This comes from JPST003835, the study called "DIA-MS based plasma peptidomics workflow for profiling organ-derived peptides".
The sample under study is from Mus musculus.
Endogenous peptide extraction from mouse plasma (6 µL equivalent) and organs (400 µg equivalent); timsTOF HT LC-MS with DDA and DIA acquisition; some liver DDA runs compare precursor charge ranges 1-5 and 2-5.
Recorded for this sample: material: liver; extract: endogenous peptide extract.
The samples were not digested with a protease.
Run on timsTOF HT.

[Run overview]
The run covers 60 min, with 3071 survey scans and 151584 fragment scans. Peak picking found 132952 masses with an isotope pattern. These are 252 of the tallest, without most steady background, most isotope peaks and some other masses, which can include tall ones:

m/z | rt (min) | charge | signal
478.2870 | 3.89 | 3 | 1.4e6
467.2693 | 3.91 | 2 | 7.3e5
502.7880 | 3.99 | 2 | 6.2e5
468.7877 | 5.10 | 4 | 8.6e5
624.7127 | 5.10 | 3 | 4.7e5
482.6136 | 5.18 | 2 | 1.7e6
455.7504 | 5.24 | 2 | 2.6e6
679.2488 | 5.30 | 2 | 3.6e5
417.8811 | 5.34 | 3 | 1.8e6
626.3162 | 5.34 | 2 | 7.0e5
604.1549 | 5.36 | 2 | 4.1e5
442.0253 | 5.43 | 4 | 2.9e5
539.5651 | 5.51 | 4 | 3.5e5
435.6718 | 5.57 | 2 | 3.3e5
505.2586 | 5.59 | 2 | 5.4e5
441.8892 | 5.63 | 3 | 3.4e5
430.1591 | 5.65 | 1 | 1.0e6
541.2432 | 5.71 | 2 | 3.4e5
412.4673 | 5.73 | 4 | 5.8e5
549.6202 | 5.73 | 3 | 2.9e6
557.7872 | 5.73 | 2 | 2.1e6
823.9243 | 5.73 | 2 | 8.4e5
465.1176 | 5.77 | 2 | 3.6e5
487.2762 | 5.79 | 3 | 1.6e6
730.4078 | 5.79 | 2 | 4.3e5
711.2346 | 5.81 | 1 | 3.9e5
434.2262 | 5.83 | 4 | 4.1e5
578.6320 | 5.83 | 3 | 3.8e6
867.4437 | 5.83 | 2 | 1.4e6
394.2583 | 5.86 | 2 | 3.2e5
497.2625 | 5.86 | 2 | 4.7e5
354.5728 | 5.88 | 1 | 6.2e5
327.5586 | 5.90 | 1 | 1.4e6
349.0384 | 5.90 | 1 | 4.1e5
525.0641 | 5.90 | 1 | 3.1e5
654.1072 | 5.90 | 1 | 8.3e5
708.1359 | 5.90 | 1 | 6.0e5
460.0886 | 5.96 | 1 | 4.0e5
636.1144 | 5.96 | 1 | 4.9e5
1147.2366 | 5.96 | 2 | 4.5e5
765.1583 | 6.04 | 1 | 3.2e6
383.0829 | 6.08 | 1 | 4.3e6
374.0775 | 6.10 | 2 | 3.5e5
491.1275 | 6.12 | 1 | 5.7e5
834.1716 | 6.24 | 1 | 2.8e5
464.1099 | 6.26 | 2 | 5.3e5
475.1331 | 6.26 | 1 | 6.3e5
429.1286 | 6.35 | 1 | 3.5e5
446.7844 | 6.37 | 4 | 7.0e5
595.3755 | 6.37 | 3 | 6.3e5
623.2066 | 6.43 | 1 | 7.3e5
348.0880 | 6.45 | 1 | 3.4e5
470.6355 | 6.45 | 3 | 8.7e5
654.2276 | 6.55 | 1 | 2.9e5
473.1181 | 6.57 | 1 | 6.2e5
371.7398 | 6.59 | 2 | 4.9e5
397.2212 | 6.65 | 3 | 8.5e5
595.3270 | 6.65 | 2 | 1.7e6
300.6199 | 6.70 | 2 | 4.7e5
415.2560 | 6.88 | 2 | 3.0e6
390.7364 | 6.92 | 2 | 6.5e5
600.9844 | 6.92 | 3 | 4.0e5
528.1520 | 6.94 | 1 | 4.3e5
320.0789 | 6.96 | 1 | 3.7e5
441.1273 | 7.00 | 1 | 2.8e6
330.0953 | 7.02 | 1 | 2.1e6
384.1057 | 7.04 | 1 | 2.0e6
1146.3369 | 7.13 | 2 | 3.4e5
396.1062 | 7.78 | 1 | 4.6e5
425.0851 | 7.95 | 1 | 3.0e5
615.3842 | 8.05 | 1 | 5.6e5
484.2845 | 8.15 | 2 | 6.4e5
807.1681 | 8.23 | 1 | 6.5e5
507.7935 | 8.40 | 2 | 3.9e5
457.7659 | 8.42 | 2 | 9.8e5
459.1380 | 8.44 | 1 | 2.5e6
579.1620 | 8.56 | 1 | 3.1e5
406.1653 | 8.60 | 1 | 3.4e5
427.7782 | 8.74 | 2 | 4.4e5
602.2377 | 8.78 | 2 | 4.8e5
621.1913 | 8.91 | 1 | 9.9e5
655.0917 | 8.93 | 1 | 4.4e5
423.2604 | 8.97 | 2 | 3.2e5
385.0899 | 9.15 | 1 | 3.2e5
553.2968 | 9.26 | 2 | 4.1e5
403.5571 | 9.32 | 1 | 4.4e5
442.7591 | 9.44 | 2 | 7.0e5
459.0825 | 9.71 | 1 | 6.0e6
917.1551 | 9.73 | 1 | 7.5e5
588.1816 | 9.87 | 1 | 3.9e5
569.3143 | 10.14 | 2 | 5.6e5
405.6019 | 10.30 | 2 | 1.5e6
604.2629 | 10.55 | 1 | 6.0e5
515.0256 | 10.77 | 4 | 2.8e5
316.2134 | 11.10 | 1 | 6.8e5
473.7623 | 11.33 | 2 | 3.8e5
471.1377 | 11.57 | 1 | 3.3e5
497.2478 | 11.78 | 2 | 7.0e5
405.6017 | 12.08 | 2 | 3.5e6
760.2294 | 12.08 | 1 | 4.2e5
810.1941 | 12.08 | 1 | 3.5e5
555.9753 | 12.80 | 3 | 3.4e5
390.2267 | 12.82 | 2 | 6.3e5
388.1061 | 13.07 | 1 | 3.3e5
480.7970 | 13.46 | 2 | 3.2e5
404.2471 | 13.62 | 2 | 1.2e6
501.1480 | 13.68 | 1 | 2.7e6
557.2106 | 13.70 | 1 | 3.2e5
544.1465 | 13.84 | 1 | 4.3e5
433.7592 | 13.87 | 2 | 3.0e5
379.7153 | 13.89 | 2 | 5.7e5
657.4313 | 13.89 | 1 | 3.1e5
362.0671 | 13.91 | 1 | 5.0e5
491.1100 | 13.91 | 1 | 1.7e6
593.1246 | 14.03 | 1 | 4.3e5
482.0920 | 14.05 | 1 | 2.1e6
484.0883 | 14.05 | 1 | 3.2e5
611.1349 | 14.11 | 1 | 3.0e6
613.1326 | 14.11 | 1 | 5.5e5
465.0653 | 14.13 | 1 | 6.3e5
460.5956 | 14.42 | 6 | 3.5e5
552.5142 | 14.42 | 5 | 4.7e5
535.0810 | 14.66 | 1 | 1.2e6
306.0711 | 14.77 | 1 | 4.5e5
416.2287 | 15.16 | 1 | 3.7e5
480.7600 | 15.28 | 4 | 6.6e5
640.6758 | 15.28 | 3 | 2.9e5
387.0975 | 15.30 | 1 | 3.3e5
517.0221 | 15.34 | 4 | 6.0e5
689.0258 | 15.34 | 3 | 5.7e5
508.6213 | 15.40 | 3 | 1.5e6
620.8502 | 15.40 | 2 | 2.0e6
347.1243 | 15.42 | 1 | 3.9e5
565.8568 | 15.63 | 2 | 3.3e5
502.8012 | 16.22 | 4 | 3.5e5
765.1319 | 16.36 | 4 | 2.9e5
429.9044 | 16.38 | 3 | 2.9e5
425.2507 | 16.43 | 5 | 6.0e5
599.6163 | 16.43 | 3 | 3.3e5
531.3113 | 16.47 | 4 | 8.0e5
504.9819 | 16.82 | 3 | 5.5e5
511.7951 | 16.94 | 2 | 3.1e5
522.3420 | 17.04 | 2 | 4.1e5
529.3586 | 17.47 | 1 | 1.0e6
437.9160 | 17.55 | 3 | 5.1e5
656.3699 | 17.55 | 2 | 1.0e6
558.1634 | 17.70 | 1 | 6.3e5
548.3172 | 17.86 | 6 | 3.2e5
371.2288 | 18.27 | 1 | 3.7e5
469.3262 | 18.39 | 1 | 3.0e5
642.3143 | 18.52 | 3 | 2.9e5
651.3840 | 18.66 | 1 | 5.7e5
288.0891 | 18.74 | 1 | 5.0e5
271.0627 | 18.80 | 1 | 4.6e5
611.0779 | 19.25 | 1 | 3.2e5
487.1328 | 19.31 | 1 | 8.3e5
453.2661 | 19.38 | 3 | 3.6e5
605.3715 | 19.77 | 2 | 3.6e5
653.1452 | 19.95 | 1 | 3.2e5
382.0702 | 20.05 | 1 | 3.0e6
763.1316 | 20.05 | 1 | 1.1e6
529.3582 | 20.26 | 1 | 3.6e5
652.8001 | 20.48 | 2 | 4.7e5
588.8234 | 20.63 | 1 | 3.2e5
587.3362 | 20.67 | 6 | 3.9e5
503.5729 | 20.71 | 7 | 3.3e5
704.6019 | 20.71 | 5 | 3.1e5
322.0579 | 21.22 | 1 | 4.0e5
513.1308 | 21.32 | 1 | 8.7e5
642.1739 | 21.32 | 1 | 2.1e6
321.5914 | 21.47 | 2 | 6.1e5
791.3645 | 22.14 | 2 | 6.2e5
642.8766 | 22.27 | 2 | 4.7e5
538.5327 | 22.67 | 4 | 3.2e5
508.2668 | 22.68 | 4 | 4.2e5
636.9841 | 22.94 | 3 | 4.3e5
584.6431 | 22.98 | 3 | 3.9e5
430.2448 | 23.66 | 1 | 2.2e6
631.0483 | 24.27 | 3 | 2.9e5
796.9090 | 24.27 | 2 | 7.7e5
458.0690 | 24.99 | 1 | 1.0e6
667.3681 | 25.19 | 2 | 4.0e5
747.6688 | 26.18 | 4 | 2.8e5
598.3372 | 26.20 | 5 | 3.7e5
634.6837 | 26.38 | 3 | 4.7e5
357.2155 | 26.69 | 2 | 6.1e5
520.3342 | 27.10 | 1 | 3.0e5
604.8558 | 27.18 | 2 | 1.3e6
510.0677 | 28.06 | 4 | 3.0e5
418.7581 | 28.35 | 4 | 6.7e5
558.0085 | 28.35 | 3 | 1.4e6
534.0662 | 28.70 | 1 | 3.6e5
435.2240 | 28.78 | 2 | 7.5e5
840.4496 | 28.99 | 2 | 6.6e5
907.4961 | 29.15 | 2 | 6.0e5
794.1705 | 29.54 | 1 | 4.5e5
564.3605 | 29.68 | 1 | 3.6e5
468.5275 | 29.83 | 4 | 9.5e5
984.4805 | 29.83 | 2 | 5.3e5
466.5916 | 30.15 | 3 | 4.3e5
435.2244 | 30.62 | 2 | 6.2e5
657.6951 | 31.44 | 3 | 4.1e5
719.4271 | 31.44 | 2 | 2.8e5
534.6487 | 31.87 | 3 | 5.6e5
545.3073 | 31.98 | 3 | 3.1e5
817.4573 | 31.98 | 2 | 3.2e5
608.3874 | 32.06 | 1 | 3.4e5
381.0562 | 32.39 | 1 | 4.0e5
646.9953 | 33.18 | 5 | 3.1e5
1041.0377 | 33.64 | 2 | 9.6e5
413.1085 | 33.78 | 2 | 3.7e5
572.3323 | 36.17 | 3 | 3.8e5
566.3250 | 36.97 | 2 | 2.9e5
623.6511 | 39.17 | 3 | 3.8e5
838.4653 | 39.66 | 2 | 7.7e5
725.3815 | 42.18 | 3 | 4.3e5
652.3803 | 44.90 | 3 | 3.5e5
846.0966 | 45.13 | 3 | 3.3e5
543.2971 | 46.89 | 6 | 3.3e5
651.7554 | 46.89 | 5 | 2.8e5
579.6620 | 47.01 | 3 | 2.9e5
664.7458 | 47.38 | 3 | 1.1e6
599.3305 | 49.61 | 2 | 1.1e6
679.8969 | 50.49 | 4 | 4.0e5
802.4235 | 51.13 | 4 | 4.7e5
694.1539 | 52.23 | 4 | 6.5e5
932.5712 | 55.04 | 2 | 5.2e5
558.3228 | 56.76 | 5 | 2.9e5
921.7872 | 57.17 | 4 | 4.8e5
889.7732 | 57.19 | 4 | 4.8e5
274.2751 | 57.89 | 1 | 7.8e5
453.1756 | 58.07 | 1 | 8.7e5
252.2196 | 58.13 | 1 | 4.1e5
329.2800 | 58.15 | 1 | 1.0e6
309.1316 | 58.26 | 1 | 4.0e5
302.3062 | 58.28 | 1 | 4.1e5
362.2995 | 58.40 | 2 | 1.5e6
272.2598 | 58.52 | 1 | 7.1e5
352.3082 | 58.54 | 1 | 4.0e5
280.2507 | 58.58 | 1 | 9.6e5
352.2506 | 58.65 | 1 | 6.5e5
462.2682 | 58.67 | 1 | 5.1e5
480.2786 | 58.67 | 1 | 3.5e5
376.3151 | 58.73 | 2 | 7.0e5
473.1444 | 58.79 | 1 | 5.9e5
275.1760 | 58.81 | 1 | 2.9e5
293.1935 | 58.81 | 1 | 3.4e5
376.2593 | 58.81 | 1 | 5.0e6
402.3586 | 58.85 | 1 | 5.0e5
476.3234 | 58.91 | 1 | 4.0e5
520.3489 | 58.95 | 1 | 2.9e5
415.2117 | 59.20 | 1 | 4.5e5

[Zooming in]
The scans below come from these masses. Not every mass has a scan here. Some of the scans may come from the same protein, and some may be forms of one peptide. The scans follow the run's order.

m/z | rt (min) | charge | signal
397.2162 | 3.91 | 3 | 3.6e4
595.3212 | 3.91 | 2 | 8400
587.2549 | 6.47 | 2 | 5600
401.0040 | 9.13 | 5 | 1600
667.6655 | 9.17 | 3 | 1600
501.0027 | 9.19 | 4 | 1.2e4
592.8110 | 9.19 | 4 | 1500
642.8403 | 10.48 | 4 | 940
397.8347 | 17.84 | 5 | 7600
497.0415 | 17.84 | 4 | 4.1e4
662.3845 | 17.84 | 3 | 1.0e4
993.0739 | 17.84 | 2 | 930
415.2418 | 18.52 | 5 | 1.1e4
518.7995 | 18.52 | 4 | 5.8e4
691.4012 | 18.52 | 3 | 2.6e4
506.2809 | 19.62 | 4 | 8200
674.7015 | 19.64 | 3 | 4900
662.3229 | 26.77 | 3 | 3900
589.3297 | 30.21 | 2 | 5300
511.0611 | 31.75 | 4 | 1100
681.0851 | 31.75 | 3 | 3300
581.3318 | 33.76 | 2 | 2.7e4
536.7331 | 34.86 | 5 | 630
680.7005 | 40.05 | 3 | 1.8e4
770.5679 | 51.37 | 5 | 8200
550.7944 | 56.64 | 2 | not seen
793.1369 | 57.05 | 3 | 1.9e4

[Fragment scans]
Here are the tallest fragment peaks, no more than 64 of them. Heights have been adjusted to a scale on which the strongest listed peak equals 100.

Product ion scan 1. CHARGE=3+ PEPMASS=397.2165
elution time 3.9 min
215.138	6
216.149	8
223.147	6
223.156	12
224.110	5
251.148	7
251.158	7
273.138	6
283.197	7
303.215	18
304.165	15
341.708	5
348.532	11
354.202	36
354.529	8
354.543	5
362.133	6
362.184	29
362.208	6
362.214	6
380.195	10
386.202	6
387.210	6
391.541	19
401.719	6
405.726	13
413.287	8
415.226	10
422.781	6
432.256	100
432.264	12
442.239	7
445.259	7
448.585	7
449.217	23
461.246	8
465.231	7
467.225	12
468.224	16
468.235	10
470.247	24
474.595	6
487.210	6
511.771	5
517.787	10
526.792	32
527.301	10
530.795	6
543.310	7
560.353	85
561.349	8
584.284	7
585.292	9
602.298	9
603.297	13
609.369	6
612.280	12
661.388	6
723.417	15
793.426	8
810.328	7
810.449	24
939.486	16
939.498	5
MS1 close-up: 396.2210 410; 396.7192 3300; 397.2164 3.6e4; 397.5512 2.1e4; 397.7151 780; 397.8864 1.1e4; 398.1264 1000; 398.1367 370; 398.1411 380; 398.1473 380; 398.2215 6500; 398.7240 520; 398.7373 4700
Ions assigned: 304.165 = y2 +RE | 432.256 = y3 +K | 560.353 = y4 +K | 723.417 = y5 +Y | 362.208 = y5^2 | 810.449 = y6 +S | 405.726 = y6^2 | 939.486 = y7 +E | 470.247 = y7^2 | 526.792 = y8^2 +L | 251.148 = b2 +HL | 380.195 = b3 +E | 467.225 = b4 +S | 415.226 = y3-17 | 793.426 = y6-17 | 461.246 = y7-18^2 | 517.787 = y8-18^2 | 362.184 = b3-18 | 449.217 = b4-18 | 612.280 = b5-18 | 223.156 = a2 | 391.541 = precursor-17^3
Ranked matches:
  HLESYKKRE, 0.99
From: Cytochrome c oxidase subunit 8A, mitochondrial (Cox8a, Q64445)

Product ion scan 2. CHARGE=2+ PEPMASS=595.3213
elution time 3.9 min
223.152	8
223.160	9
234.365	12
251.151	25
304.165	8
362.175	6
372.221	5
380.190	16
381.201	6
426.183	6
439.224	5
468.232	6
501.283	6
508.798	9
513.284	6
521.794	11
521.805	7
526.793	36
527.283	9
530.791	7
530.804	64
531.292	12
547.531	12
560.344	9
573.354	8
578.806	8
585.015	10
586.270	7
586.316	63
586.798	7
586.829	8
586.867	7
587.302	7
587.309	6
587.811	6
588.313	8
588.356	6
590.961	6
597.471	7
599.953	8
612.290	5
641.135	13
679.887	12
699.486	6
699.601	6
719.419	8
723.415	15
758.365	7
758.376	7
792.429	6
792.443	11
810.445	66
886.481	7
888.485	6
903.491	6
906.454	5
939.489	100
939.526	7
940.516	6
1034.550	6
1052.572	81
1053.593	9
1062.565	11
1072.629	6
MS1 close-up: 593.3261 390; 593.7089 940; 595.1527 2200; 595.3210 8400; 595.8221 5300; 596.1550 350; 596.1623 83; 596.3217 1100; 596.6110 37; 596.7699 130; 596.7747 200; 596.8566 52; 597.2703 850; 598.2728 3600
Same neutral mass as scan 1, in a different charge state and at about the same time. The peaks in common include that scan's b2, b3, y2, y4, y5, y6, y7 and y8^2.
Ions assigned: 304.165 = y2 +RE | 560.344 = y4 +KK | 723.415 = y5 +Y | 810.445 = y6 +S | 939.489 = y7 +E | 1052.572 = y8 +L | 526.793 = y8^2 | 251.151 = b2 +HL | 380.190 = b3 +E | 758.376 = b6 +SYK | 886.481 = b7 +K | 521.794 = b8^2 +R | 792.443 = y6-18 | 1034.550 = y8-18 | 513.284 = b8-17^2 | 223.152 = a2 | 586.316 = precursor-18^2 | 586.798 = precursor-17^2 | 587.302 = precursor-17^2+i
Ranked matches:
  HLESYKKRE, 0.99
From: Cytochrome c oxidase subunit 8A, mitochondrial (Cox8a, Q64445)

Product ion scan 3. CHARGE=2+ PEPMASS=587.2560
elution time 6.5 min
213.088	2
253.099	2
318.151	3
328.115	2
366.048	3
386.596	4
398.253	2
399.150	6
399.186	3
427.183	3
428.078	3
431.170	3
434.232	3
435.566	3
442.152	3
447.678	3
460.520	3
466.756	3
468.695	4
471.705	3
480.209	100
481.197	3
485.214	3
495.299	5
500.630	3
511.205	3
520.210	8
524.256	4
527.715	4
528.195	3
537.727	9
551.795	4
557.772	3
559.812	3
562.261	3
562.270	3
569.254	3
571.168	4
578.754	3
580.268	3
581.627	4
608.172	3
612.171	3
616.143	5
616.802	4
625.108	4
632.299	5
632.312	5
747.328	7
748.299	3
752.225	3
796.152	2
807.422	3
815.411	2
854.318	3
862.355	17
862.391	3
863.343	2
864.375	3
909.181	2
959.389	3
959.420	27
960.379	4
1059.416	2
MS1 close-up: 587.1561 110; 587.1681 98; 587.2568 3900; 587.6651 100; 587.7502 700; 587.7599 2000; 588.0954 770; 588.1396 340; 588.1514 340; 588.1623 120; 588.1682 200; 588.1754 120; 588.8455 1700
Ions assigned: 632.299 = y5 | 747.328 = y6 +D | 862.355 = y7 +D | 959.420 = y8 +P | 480.209 = y8^2 | 537.727 = y9^2 +D | 427.183 = b4 | 399.186 = a4 | 213.088 = internal-DP | 328.115 = internal-DPD | 399.150 = internal-PDDA | 528.195 = internal-PDDAE
Ranked matches:
  VDPDDAEEQR, 0.99
From: Probable D-lactate dehydrogenase, mitochondrial (Ldhd, Q7TNG8)

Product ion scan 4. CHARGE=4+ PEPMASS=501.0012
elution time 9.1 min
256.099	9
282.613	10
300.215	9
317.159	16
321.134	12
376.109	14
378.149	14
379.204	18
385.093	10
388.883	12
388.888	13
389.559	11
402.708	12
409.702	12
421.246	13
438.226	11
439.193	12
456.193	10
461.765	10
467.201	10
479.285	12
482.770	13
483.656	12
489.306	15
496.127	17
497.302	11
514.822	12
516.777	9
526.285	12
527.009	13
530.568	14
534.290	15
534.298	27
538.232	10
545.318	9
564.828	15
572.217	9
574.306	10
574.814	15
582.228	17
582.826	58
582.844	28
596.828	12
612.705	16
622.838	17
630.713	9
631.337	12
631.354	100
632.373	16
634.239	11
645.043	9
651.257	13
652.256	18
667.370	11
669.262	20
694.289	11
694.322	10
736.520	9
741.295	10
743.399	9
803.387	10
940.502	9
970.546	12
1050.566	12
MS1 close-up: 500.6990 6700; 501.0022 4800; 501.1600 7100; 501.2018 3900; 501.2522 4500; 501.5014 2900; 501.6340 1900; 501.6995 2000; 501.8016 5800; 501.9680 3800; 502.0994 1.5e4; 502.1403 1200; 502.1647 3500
Ions assigned: 379.204 = y6^2 | 970.546 = y8 +GR | 534.298 = y9^2 +P | 582.826 = y10^2 +P | 388.883 = y10^3 | 631.354 = y11^2 +P | 467.201 = b5 | 582.228 = b6 +D | 669.262 = b7 +S | 545.318 = y4-18 | 1050.566 = y9-17 | 574.306 = y10-17^2 | 622.838 = y11-17^2 | 378.149 = b4-18 | 282.613 = b6-18^2 | 651.257 = b7-18
Ranked matches:
  HGNSADSAPPPGRHGQLFR, 0.90
From: NLR family member X1 (Nlrx1, Q3TL44)

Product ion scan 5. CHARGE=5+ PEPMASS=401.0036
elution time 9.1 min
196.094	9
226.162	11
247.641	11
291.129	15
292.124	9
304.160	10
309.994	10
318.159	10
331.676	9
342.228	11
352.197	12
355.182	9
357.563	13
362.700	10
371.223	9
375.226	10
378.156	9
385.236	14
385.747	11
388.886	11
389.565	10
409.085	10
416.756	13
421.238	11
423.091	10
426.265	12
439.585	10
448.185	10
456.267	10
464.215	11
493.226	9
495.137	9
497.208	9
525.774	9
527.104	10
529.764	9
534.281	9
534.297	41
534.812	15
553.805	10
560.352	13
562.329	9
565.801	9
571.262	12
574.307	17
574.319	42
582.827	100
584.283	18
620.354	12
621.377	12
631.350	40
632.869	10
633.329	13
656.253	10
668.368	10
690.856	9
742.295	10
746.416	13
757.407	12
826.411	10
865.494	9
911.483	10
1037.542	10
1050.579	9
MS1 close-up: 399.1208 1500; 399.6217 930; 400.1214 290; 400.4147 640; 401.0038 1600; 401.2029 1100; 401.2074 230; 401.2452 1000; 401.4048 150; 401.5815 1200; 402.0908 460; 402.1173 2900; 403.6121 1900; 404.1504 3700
Same neutral mass as scan 4, at another charge and at about the same time. The peaks in common include scan 4's y9^2, y10^2, y10^3 and y11^2.
Ions assigned: 620.354 = y5 | 757.407 = y6 +H | 534.297 = y9^2 +PGR | 582.827 = y10^2 +P | 388.886 = y10^3 | 631.350 = y11^2 +P | 421.238 = y11^3 | 1050.579 = y9-17 | 574.307 = y10-17^2 | 378.156 = b4-18
Ranked matches:
  HGNSADSAPPPGRHGQLFR, 0.90
From: NLR family member X1 (Nlrx1, Q3TL44)

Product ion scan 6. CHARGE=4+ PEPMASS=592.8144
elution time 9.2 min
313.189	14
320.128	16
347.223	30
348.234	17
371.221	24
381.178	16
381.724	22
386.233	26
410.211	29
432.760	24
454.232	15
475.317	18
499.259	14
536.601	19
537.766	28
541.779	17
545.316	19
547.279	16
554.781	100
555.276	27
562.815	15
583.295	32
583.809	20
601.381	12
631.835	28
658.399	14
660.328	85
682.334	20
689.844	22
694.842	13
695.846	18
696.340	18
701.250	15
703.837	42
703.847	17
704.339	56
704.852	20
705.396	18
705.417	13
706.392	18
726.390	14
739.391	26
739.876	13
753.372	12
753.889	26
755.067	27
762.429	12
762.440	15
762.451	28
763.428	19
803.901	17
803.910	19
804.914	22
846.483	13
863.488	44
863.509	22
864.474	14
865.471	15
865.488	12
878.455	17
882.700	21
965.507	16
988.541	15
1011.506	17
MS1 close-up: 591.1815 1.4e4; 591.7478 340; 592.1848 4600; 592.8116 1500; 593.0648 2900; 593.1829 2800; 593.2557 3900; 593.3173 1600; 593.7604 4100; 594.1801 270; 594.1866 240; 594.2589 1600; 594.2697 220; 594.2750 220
Ions assigned: 347.223 = y3 +KLS | 475.317 = y4 +K | 705.417 = y6 +TE | 762.440 = y7 +G | 381.724 = y7^2 | 863.488 = y8 +T | 554.781 = b9^2 | 660.328 = b12^2 +PGG | 703.837 = b13^2 +S | 753.372 = b14^2 +V | 803.901 = b15^2 +T | 555.276 = b16^3 +G | 1011.506 = b19^2 +TEK | 755.067 = b21^3 +KL | 694.842 = b13-18^2 | 381.178 = internal-PEPG | 704.339 = b13^2+i
Ranked matches:
  RQEPNRTPEPGGSVTGTEKKLS, 0.90
From: Protein FAM210B, mitochondrial (Fam210b, Q9D8B6)

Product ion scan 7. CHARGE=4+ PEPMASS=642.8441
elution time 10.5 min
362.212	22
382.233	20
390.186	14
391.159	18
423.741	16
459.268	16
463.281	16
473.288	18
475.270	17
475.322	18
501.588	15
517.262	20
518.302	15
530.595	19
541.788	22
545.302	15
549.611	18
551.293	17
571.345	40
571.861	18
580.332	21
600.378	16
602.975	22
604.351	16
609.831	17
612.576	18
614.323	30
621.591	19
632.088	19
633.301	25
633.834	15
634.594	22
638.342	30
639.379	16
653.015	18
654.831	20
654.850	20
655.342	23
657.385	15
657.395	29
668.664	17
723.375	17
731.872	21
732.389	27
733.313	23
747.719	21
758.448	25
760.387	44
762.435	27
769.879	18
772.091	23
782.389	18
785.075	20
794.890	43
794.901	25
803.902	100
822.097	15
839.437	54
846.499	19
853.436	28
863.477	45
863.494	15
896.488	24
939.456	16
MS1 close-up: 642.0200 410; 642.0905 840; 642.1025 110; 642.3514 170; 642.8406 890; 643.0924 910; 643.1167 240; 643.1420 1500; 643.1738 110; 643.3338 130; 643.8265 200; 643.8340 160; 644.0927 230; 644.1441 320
Relative to scan 6, the neutral mass is about 200.12 Da heavier. Recurring here: that scan's y4, y7 and y8. Shifted by that mass, divided by the ion's charge: that scan's b9^2 to 654.831 (b11^2 here), b12^2 to 760.387 (b14^2 here), b13^2 to 803.902 (b15^2 here), b14^2 to 853.436 (b16^2 here).
Ions assigned: 475.322 = y4 | 762.435 = y7 +GTE | 863.477 = y8 +T | 614.323 = b5 | 541.788 = b9^2 | 654.831 = b11^2 +PE | 731.872 = b13^2 +PG | 760.387 = b14^2 +G | 803.902 = b15^2 +S | 853.436 = b16^2 +V | 602.975 = b17^3 +T | 545.302 = y11-17^2 | 794.890 = b15-18^2 | 638.342 = precursor-18^4
Ranked matches:
  LSRQEPNRTPEPGGSVTGTEKKLS, 0.90
From: Protein FAM210B, mitochondrial (Fam210b, Q9D8B6)

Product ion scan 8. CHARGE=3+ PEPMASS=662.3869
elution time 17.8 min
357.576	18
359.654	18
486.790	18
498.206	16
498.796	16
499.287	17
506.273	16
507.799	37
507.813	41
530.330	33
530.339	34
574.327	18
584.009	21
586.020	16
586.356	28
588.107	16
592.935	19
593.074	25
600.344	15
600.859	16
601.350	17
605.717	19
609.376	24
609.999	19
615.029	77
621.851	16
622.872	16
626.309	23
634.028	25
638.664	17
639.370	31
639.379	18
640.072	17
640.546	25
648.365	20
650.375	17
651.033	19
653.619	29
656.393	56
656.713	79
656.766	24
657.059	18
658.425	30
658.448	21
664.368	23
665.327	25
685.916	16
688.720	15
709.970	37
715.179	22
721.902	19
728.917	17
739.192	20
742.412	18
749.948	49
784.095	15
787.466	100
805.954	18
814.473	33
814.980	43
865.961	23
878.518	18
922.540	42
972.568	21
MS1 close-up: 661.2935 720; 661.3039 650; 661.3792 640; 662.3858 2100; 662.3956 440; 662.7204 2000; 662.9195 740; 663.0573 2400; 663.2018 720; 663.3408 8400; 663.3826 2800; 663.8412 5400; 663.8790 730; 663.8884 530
Ions assigned: 530.330 = y4 | 658.425 = y5 +K | 787.466 = y6 +E | 507.799 = y8^2 +QV | 621.851 = y10^2 +LD | 749.948 = y12^2 +KK | 814.473 = y13^2 +E | 878.518 = y14^2 +K | 586.020 = y14^3 | 615.029 = y15^3 +S | 664.368 = b12^2 | 498.796 = y8-18^2 | 499.287 = y8-17^2 | 805.954 = y13-17^2 | 656.713 = precursor-17^3 | 586.356 = y14^3+i | 814.980 = y13^2+i
Ranked matches:
  AASKEKKLDQVEKELLR, 0.99
From: ATP synthase peripheral stalk subunit OSCP, mitochondrial (Atp5po, Q9DB20)

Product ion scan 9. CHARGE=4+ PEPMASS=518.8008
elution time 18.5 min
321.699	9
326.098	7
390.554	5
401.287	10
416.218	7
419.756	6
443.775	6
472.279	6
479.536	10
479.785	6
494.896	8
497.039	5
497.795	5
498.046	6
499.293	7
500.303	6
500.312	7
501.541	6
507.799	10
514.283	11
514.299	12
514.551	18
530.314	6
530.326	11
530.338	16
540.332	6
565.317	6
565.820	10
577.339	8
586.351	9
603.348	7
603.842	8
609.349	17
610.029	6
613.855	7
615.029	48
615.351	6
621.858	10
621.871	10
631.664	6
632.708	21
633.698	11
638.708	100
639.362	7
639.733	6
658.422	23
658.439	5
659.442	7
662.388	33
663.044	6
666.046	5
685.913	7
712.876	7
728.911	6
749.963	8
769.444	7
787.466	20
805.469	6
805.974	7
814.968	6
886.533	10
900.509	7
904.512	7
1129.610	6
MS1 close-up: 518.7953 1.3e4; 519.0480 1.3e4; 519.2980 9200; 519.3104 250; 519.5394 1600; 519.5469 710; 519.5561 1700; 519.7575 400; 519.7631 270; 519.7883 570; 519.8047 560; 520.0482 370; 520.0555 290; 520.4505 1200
Compared with scan 8, this peptide measures about 87.04 Da heavier. Recurring here: scan 8's y4, y5, y6, y8^2, y10^2, y12^2 and y15^3.
Ions assigned: 401.287 = y3 +LLR | 530.326 = y4 +E | 658.422 = y5 +K | 787.466 = y6 +E | 886.533 = y7 +V | 443.775 = y7^2 | 507.799 = y8^2 +Q | 1129.610 = y9 +D | 565.317 = y9^2 | 621.858 = y10^2 +L | 685.913 = y11^2 +K | 749.963 = y12^2 +K | 500.303 = y12^3 | 615.029 = y15^3 +SKE | 638.708 = y16^3 +A | 662.388 = y17^3 +A | 497.039 = y17^4 | 472.279 = b9^2 | 769.444 = y6-18 | 499.293 = y8-17^2 | 805.469 = y13-18^2 | 805.974 = y13-17^2 | 514.299 = precursor-18^4 | 514.551 = precursor-17^4
Ranked matches:
  SAASKEKKLDQVEKELLR, 0.99
From: ATP synthase peripheral stalk subunit OSCP, mitochondrial (Atp5po, Q9DB20)

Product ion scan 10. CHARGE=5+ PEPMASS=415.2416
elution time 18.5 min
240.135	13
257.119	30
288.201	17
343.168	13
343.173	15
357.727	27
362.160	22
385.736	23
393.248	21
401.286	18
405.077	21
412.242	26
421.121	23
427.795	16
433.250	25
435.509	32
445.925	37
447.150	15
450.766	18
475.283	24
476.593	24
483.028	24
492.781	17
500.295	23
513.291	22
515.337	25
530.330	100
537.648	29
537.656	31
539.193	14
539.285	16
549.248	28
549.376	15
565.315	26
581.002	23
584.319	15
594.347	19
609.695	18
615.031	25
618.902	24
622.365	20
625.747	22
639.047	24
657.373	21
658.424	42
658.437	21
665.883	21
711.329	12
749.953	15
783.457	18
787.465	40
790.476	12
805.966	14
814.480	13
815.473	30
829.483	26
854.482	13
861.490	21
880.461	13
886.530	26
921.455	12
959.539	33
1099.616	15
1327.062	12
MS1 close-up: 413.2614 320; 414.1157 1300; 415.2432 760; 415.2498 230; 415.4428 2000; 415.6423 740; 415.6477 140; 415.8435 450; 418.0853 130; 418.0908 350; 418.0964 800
The same neutral mass as scan 9, at another charge and at about the same time. Recurring here: scan 9's y4, y5, y6, y7, y9^2, y12^2, y12^3 and y15^3.
Ions assigned: 288.201 = y2 +LR | 401.286 = y3 +L | 530.330 = y4 +E | 658.424 = y5 +K | 787.465 = y6 +E | 886.530 = y7 +V | 565.315 = y9^2 +DQ | 749.953 = y12^2 +KKL | 500.295 = y12^3 | 814.480 = y13^2 +E | 615.031 = y15^3 +SK | 805.966 = y13-17^2 | 343.173 = b7-17^2
Ranked matches:
  SAASKEKKLDQVEKELLR, 0.99
From: ATP synthase peripheral stalk subunit OSCP, mitochondrial (Atp5po, Q9DB20)

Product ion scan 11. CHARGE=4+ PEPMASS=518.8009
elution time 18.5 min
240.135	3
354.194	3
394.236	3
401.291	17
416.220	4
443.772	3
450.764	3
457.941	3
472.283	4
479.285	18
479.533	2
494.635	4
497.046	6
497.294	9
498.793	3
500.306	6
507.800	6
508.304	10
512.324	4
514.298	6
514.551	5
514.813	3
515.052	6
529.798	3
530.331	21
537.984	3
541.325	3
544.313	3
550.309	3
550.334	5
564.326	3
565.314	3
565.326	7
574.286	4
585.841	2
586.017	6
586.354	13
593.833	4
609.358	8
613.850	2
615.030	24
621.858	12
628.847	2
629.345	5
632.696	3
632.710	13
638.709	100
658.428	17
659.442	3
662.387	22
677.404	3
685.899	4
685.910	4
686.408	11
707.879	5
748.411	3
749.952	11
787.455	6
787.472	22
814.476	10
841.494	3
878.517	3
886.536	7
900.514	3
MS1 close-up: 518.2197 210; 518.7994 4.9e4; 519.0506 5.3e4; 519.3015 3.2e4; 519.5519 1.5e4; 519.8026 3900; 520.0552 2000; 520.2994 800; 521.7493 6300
The same precursor as scan 9 and at about the same time. Shared peaks include that scan's y9^2, y10^2, y11^2, y12^2, y12^3, y15^3, y16^3 and y17^3.
Ions assigned: 401.291 = y3 +LLR | 530.331 = y4 +E | 658.428 = y5 +K | 787.472 = y6 +E | 394.236 = y6^2 | 886.536 = y7 +V | 443.772 = y7^2 | 507.800 = y8^2 +Q | 565.314 = y9^2 +D | 621.858 = y10^2 +L | 685.899 = y11^2 +K | 749.952 = y12^2 +K | 500.306 = y12^3 | 814.476 = y13^2 +E | 878.517 = y14^2 +K | 586.017 = y14^3 | 615.030 = y15^3 +S | 638.709 = y16^3 +A | 479.285 = y16^4 | 662.387 = y17^3 +A | 574.286 = b6 | 472.283 = b9^2 +KKL | 529.798 = b10^2 +D | 593.833 = b11^2 +Q | 707.879 = b13^2 +VE | 512.324 = y4-18 | 498.793 = y8-18^2 | 677.404 = y11-17^2 | 514.298 = precursor-18^4 | 514.551 = precursor-17^4 | 479.533 = y16^4+i
Ranked matches:
  SAASKEKKLDQVEKELLR, 0.99
From: ATP synthase peripheral stalk subunit OSCP, mitochondrial (Atp5po, Q9DB20)

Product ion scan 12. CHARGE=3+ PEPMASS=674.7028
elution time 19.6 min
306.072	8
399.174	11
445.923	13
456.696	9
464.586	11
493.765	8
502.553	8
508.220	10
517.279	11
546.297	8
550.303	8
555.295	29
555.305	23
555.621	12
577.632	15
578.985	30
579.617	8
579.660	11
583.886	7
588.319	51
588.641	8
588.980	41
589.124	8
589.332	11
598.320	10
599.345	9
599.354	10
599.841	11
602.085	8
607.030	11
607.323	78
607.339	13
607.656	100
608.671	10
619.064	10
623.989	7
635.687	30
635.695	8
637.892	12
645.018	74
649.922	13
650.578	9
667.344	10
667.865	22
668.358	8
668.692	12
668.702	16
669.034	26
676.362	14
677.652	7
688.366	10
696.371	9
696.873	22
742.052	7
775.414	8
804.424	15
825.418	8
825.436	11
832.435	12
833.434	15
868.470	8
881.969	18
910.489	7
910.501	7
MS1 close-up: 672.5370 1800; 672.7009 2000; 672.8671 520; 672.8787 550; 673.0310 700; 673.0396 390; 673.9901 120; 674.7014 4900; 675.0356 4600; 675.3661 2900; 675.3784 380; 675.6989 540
Ions assigned: 688.366 = y9 | 825.418 = y10 +H | 599.345 = b12^2 | 667.865 = b13^2 +H | 696.371 = b14^2 +G | 775.414 = b16^2 +AS | 832.435 = b18^2 +GG | 881.969 = b19^2 +V | 910.489 = b20^2 +G | 668.692 = precursor-18^3 | 669.034 = precursor-17^3 | 599.841 = b12^2+i
Ranked matches:
  SARARAGESVLVHGASGGVGLA, 0.90
From: Quinone oxidoreductase (Cryz, P47199)

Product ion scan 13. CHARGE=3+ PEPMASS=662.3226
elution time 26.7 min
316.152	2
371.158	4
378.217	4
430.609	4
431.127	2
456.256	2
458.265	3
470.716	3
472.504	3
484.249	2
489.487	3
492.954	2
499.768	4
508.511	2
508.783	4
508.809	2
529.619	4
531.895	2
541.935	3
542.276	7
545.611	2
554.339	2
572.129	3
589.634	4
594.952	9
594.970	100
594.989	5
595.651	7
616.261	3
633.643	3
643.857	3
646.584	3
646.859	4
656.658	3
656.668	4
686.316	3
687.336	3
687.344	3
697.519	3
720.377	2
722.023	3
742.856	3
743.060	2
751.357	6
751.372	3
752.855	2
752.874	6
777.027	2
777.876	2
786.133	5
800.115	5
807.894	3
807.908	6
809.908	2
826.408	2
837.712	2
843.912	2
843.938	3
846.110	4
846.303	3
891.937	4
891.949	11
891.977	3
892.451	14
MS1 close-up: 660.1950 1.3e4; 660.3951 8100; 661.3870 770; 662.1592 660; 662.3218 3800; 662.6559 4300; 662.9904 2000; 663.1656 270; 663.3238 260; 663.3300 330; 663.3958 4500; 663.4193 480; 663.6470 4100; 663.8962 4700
Ions assigned: 687.336 = y12^2 | 751.357 = y13^2 +Q | 807.908 = y14^2 +L | 891.949 = y16^2 +PA | 594.970 = y16^3 | 371.158 = b4 | 484.249 = b5 +L | 499.768 = y8-17^2 | 742.856 = y13-17^2 | 656.658 = precursor-17^3 | 892.451 = y16^2+i
Ranked matches:
  SDPALQDAGDTSKKEYFI, 0.60
From: Glycophorin-C (Gypc, Q78HU7), if the peptide is right

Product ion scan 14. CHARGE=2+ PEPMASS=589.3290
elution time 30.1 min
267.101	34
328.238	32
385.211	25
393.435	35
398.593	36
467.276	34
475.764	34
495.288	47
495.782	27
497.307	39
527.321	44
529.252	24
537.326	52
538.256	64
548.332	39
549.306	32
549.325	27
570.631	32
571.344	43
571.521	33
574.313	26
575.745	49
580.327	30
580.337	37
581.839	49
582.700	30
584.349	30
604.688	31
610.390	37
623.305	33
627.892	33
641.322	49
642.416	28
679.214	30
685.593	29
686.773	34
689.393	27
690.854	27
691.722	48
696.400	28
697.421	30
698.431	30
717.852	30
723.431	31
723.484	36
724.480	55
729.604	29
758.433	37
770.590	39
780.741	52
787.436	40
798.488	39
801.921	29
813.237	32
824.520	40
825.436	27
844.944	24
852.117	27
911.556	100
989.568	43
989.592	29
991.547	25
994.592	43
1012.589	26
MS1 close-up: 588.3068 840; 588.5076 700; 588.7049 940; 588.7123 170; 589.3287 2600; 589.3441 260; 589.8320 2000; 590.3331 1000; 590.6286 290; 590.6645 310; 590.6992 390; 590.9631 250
Ions assigned: 267.101 = y2 +TM[Oxidation] | 538.256 = y5 +TGL | 989.568 = y9 | 495.288 = y9^2 | 527.321 = b5 | 911.556 = b9 | 1012.589 = b10 +T | 723.431 = b7-18 | 994.592 = b10-18 | 580.327 = precursor-18^2 | 610.390 = internal-PKLITG
Ranked matches:
  TSPKLITGLTM[Oxidation], 0.99
From: NADH-ubiquinone oxidoreductase chain 4 (Mtnd4, P03911)

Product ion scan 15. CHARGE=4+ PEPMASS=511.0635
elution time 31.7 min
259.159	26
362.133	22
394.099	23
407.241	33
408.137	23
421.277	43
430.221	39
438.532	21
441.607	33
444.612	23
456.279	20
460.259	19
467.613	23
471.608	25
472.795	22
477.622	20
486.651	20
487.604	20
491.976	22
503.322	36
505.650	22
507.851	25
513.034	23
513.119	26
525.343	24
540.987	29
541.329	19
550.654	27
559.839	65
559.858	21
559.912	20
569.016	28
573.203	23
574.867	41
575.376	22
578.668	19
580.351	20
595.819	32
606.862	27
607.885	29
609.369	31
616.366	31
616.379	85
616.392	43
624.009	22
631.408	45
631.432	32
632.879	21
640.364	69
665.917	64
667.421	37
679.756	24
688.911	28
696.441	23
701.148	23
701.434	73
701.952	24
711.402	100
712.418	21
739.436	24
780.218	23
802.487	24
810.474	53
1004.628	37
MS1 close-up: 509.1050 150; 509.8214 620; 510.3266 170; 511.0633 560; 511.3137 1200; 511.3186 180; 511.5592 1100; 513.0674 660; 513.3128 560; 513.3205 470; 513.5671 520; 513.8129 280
Ions assigned: 503.322 = y4 | 631.432 = y5 +K | 1004.628 = y8 +PYI | 559.839 = y9^2 +N | 616.379 = y10^2 +L | 665.917 = y11^2 +V | 701.434 = y12^2 +A | 505.650 = y13^3 +L | 640.364 = b6 | 711.402 = b7 +A | 810.474 = b8 +V | 525.343 = internal-PKVSL
Ranked matches:
  DPKVSLAVLNPYIKRTVK, 0.90
From: ATP synthase peripheral stalk subunit OSCP, mitochondrial (Atp5po, Q9DB20)

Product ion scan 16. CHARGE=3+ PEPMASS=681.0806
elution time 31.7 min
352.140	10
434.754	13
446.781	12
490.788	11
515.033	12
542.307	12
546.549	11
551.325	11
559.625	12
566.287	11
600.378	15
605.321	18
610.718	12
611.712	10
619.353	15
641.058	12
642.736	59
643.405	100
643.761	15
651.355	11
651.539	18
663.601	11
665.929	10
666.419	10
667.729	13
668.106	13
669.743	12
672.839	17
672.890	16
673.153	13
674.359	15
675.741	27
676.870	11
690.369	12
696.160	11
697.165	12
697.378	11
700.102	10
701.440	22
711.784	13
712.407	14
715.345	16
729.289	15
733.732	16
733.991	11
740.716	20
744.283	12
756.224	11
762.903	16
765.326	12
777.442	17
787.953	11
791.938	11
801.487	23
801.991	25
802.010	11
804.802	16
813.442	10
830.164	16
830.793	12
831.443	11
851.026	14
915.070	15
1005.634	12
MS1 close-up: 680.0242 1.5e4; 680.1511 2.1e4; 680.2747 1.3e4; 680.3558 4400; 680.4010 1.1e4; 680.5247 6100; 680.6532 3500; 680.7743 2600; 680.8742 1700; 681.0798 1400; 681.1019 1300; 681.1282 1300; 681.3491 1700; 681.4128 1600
Ions assigned: 701.440 = y12^2 | 801.487 = y14^2 +SL | 851.026 = y15^2 +V | 915.070 = y16^2 +K | 642.736 = y17^3 +P | 551.325 = y9-17^2 | 697.378 = b13-17^2 | 801.991 = y14^2+i
Ranked matches:
  DPKVSLAVLNPYIKRTVK, 0.60
From: ATP synthase peripheral stalk subunit OSCP, mitochondrial (Atp5po, Q9DB20), if the peptide is right

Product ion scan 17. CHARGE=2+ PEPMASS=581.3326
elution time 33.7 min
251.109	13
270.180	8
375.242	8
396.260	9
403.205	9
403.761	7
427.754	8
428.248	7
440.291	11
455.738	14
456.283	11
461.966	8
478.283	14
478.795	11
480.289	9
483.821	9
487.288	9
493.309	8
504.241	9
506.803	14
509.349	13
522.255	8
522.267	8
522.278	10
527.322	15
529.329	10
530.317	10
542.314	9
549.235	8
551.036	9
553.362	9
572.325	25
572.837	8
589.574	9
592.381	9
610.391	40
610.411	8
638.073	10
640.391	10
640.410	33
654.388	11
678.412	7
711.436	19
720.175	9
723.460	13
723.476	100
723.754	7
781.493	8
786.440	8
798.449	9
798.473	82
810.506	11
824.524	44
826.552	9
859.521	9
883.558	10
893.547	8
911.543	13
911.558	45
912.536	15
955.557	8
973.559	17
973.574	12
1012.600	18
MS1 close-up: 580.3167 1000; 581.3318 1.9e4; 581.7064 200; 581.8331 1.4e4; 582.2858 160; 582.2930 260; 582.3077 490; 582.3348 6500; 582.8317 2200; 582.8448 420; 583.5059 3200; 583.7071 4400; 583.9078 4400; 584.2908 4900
Against scan 14, this peptide measures about 15.99 Da lighter. The peaks in common include scan 14's b5, b9 and b10. Moved by the same mass, divided by the ion's charge: scan 14's y2 to 251.109, y5 to 522.255, y9 to 973.574, y9^2 to 487.288.
Ions assigned: 251.109 = y2 +TM | 522.255 = y5 +TGL | 973.574 = y9 | 487.288 = y9^2 | 527.322 = b5 | 640.410 = b6 +I | 798.473 = b8 +TG | 911.558 = b9 +L | 456.283 = b9^2 | 1012.600 = b10 +T | 506.803 = b10^2 | 403.205 = y4-18 | 504.241 = y5-18 | 955.557 = y9-18 | 478.283 = y9-18^2 | 893.547 = b9-18 | 883.558 = a9 | 572.325 = precursor-18^2 | 610.391 = internal-PKLITG
Ranked matches:
  TSPKLITGLTM, 0.99
From: NADH-ubiquinone oxidoreductase chain 4 (Mtnd4, P03911)

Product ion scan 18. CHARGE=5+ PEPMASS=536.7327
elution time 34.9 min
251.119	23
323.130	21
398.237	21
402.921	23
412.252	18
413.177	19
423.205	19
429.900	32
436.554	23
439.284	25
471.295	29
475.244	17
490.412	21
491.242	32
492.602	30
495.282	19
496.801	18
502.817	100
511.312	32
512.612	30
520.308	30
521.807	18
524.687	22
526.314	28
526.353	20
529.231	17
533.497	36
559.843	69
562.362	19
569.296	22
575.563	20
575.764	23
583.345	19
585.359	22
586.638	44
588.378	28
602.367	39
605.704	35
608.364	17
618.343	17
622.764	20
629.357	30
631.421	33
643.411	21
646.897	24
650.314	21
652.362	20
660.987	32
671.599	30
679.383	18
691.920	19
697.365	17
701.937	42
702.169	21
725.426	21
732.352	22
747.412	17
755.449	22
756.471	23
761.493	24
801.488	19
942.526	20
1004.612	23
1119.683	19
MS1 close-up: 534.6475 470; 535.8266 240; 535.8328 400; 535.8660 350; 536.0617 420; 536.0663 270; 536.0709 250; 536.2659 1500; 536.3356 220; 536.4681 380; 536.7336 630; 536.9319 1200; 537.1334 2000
Compared with scan 15, the neutral mass is about 638.40 Da heavier. Recurring here: scan 15's y5, y8 and y9^2.
Ions assigned: 631.421 = y5 | 1004.612 = y8 +PYI | 502.817 = y8^2 | 559.843 = y9^2 +N | 801.488 = y14^2 | 398.237 = b4 | 511.312 = b5 +L | 583.345 = b11^2
Ranked matches:
  VGQLLKDPKVSLAVLNPYIKRTVK, 0.90
From: ATP synthase peripheral stalk subunit OSCP, mitochondrial (Atp5po, Q9DB20)

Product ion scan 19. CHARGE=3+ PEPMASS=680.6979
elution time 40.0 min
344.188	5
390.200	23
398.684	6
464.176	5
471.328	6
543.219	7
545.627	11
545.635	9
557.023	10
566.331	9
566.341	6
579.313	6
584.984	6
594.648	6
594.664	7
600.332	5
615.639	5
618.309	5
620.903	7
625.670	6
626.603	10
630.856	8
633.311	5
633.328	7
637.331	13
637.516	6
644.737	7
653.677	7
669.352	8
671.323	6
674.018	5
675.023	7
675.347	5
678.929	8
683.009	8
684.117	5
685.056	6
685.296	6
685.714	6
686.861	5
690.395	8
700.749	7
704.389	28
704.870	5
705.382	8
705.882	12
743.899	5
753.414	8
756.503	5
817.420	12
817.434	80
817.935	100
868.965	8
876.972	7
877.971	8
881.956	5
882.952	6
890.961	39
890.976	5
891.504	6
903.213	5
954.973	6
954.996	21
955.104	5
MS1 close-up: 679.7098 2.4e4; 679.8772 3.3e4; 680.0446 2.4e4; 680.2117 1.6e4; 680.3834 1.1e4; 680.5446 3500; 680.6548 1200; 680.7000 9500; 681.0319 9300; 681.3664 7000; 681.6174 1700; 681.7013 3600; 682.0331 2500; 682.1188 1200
Ions assigned: 633.328 = y5 | 471.328 = b4 | 566.331 = b10^2 | 630.856 = b11^2 +E | 704.389 = b12^2 +F | 817.434 = b14^2 +PE | 890.961 = b15^2 +F | 954.996 = b16^2 +Q | 390.200 = y3-17 | 743.899 = b13-18^2 | 881.956 = b15-18^2 | 675.023 = precursor-17^3 | 817.935 = b14^2+i
Ranked matches:
  KKLTGKDVNFEFPEFQL, 0.90
From: Small ribosomal subunit protein eS7 (Rps7, P62082)

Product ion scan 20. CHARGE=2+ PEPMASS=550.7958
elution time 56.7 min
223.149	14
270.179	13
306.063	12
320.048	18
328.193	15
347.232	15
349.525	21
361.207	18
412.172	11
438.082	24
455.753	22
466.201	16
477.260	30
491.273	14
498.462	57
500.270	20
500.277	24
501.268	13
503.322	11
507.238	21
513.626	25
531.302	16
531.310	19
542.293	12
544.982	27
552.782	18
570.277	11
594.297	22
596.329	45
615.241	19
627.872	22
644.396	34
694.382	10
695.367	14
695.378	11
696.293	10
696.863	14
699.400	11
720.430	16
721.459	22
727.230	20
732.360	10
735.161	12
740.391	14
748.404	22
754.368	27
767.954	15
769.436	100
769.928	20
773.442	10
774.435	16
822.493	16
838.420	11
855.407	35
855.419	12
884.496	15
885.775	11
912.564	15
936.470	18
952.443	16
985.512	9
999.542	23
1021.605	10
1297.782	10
Ions assigned: 361.207 = y3 +DKV | 531.310 = y5 +GL | 644.396 = y6 +L | 773.442 = y7 +E | 999.542 = y9 +PE | 500.270 = y9^2 | 570.277 = b5 | 740.391 = b7 +GL | 855.407 = b8 +D | 491.273 = y9-18^2
Ranked matches:
  TPEELGLDKV, 0.99
From: Cytochrome c oxidase subunit 5A, mitochondrial (Cox5a, P12787)

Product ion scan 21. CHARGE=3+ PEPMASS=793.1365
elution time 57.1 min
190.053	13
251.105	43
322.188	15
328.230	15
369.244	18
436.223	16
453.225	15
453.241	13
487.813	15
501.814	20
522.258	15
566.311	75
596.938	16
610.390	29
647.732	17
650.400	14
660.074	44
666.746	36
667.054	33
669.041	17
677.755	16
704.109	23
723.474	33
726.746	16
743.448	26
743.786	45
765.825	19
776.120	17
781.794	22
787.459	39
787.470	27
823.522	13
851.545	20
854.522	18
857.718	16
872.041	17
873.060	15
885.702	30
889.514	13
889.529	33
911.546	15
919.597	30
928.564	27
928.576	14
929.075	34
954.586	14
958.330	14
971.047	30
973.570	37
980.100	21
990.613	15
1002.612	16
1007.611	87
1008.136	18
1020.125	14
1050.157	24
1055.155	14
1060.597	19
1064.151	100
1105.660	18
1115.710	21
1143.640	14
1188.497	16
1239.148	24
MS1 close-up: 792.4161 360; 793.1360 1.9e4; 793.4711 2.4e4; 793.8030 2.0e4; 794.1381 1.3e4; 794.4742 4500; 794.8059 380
Compared with scan 17, the neutral mass is about 1215.74 Da heavier. The peaks in common include that scan's y2, y5 and y9. Shifted by that mass, divided by the ion's charge: scan 17's b9^2 to 1064.151 (b20^2 here).
Ions assigned: 251.105 = y2 +TM | 522.258 = y5 +TGL | 973.570 = y9 | 1060.597 = y10 +S | 322.188 = b3 +ALH | 453.225 = b4 +M | 566.311 = b5 +I | 889.529 = b8 +PLI | 1002.612 = b9 +L | 501.814 = b9^2 | 1115.710 = b10 +L | 872.041 = b16^2 | 928.576 = b17^2 +I | 1007.611 = b19^2 +TG | 1064.151 = b20^2 +L | 1143.640 = y11-18 | 954.586 = y18-17^2 | 650.400 = b12-18^2 | 1055.155 = b20-18^2 | 1105.660 = b21-18^2 | 787.459 = precursor-17^3 | 610.390 = internal-PKLITG
Ranked matches:
  ALHMIPLILLTTSPKLITGLTM, 0.99
From: NADH-ubiquinone oxidoreductase chain 4 (Mtnd4, P03911)

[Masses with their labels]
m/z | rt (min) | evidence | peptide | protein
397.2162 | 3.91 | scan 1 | HLESYKKRE | Cox8a
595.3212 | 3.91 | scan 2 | HLESYKKRE | Cox8a
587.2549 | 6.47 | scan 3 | VDPDDAEEQR | Ldhd
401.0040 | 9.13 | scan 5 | HGNSADSAPPPGRHGQLFR | Nlrx1
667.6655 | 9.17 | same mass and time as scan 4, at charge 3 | HGNSADSAPPPGRHGQLFR | Nlrx1
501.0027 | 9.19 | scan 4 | HGNSADSAPPPGRHGQLFR | Nlrx1
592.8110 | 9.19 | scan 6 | RQEPNRTPEPGGSVTGTEKKLS | Fam210b
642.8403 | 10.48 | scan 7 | LSRQEPNRTPEPGGSVTGTEKKLS | Fam210b
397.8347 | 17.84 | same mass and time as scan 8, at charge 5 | AASKEKKLDQVEKELLR | Atp5po
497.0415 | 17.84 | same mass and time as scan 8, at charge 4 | AASKEKKLDQVEKELLR | Atp5po
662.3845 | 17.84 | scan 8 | AASKEKKLDQVEKELLR | Atp5po
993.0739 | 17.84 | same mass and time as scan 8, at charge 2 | AASKEKKLDQVEKELLR | Atp5po
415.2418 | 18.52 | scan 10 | SAASKEKKLDQVEKELLR | Atp5po
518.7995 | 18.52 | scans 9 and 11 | SAASKEKKLDQVEKELLR | Atp5po
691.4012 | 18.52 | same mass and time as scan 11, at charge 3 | SAASKEKKLDQVEKELLR | Atp5po
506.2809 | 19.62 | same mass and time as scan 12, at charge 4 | SARARAGESVLVHGASGGVGLA | Cryz
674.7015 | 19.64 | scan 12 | SARARAGESVLVHGASGGVGLA | Cryz
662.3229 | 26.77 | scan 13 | SDPALQDAGDTSKKEYFI (uncertain) | Gypc, if the peptide is right
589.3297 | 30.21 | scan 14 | TSPKLITGLTM[Oxidation] | Mtnd4
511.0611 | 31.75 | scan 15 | DPKVSLAVLNPYIKRTVK | Atp5po
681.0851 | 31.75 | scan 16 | DPKVSLAVLNPYIKRTVK (uncertain) | Atp5po, if the peptide is right
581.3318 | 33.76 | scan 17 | TSPKLITGLTM | Mtnd4
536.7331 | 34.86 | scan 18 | VGQLLKDPKVSLAVLNPYIKRTVK | Atp5po
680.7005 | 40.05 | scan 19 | KKLTGKDVNFEFPEFQL | Rps7
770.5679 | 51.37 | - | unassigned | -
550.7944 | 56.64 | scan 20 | TPEELGLDKV | Cox5a
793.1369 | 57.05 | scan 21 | ALHMIPLILLTTSPKLITGLTM | Mtnd4

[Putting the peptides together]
- Scans 6 and 7: 2 peptides of Protein FAM210B, mitochondrial (Fam210b, Q9D8B6). These scans cover residues 59-82 of its 190 residues.
- Scans 8, 9, 10, 11, 15 and 18: 4 peptides of ATP synthase peripheral stalk subunit OSCP, mitochondrial (Atp5po, Q9DB20). These scans cover residues 47-88 of its 213 residues. Scan 16 may belong here too.
- Scans 14, 17 and 21: 2 peptides of NADH-ubiquinone oxidoreductase chain 4 (Mtnd4, P03911). These scans cover residues 438-459 of its 459 residues.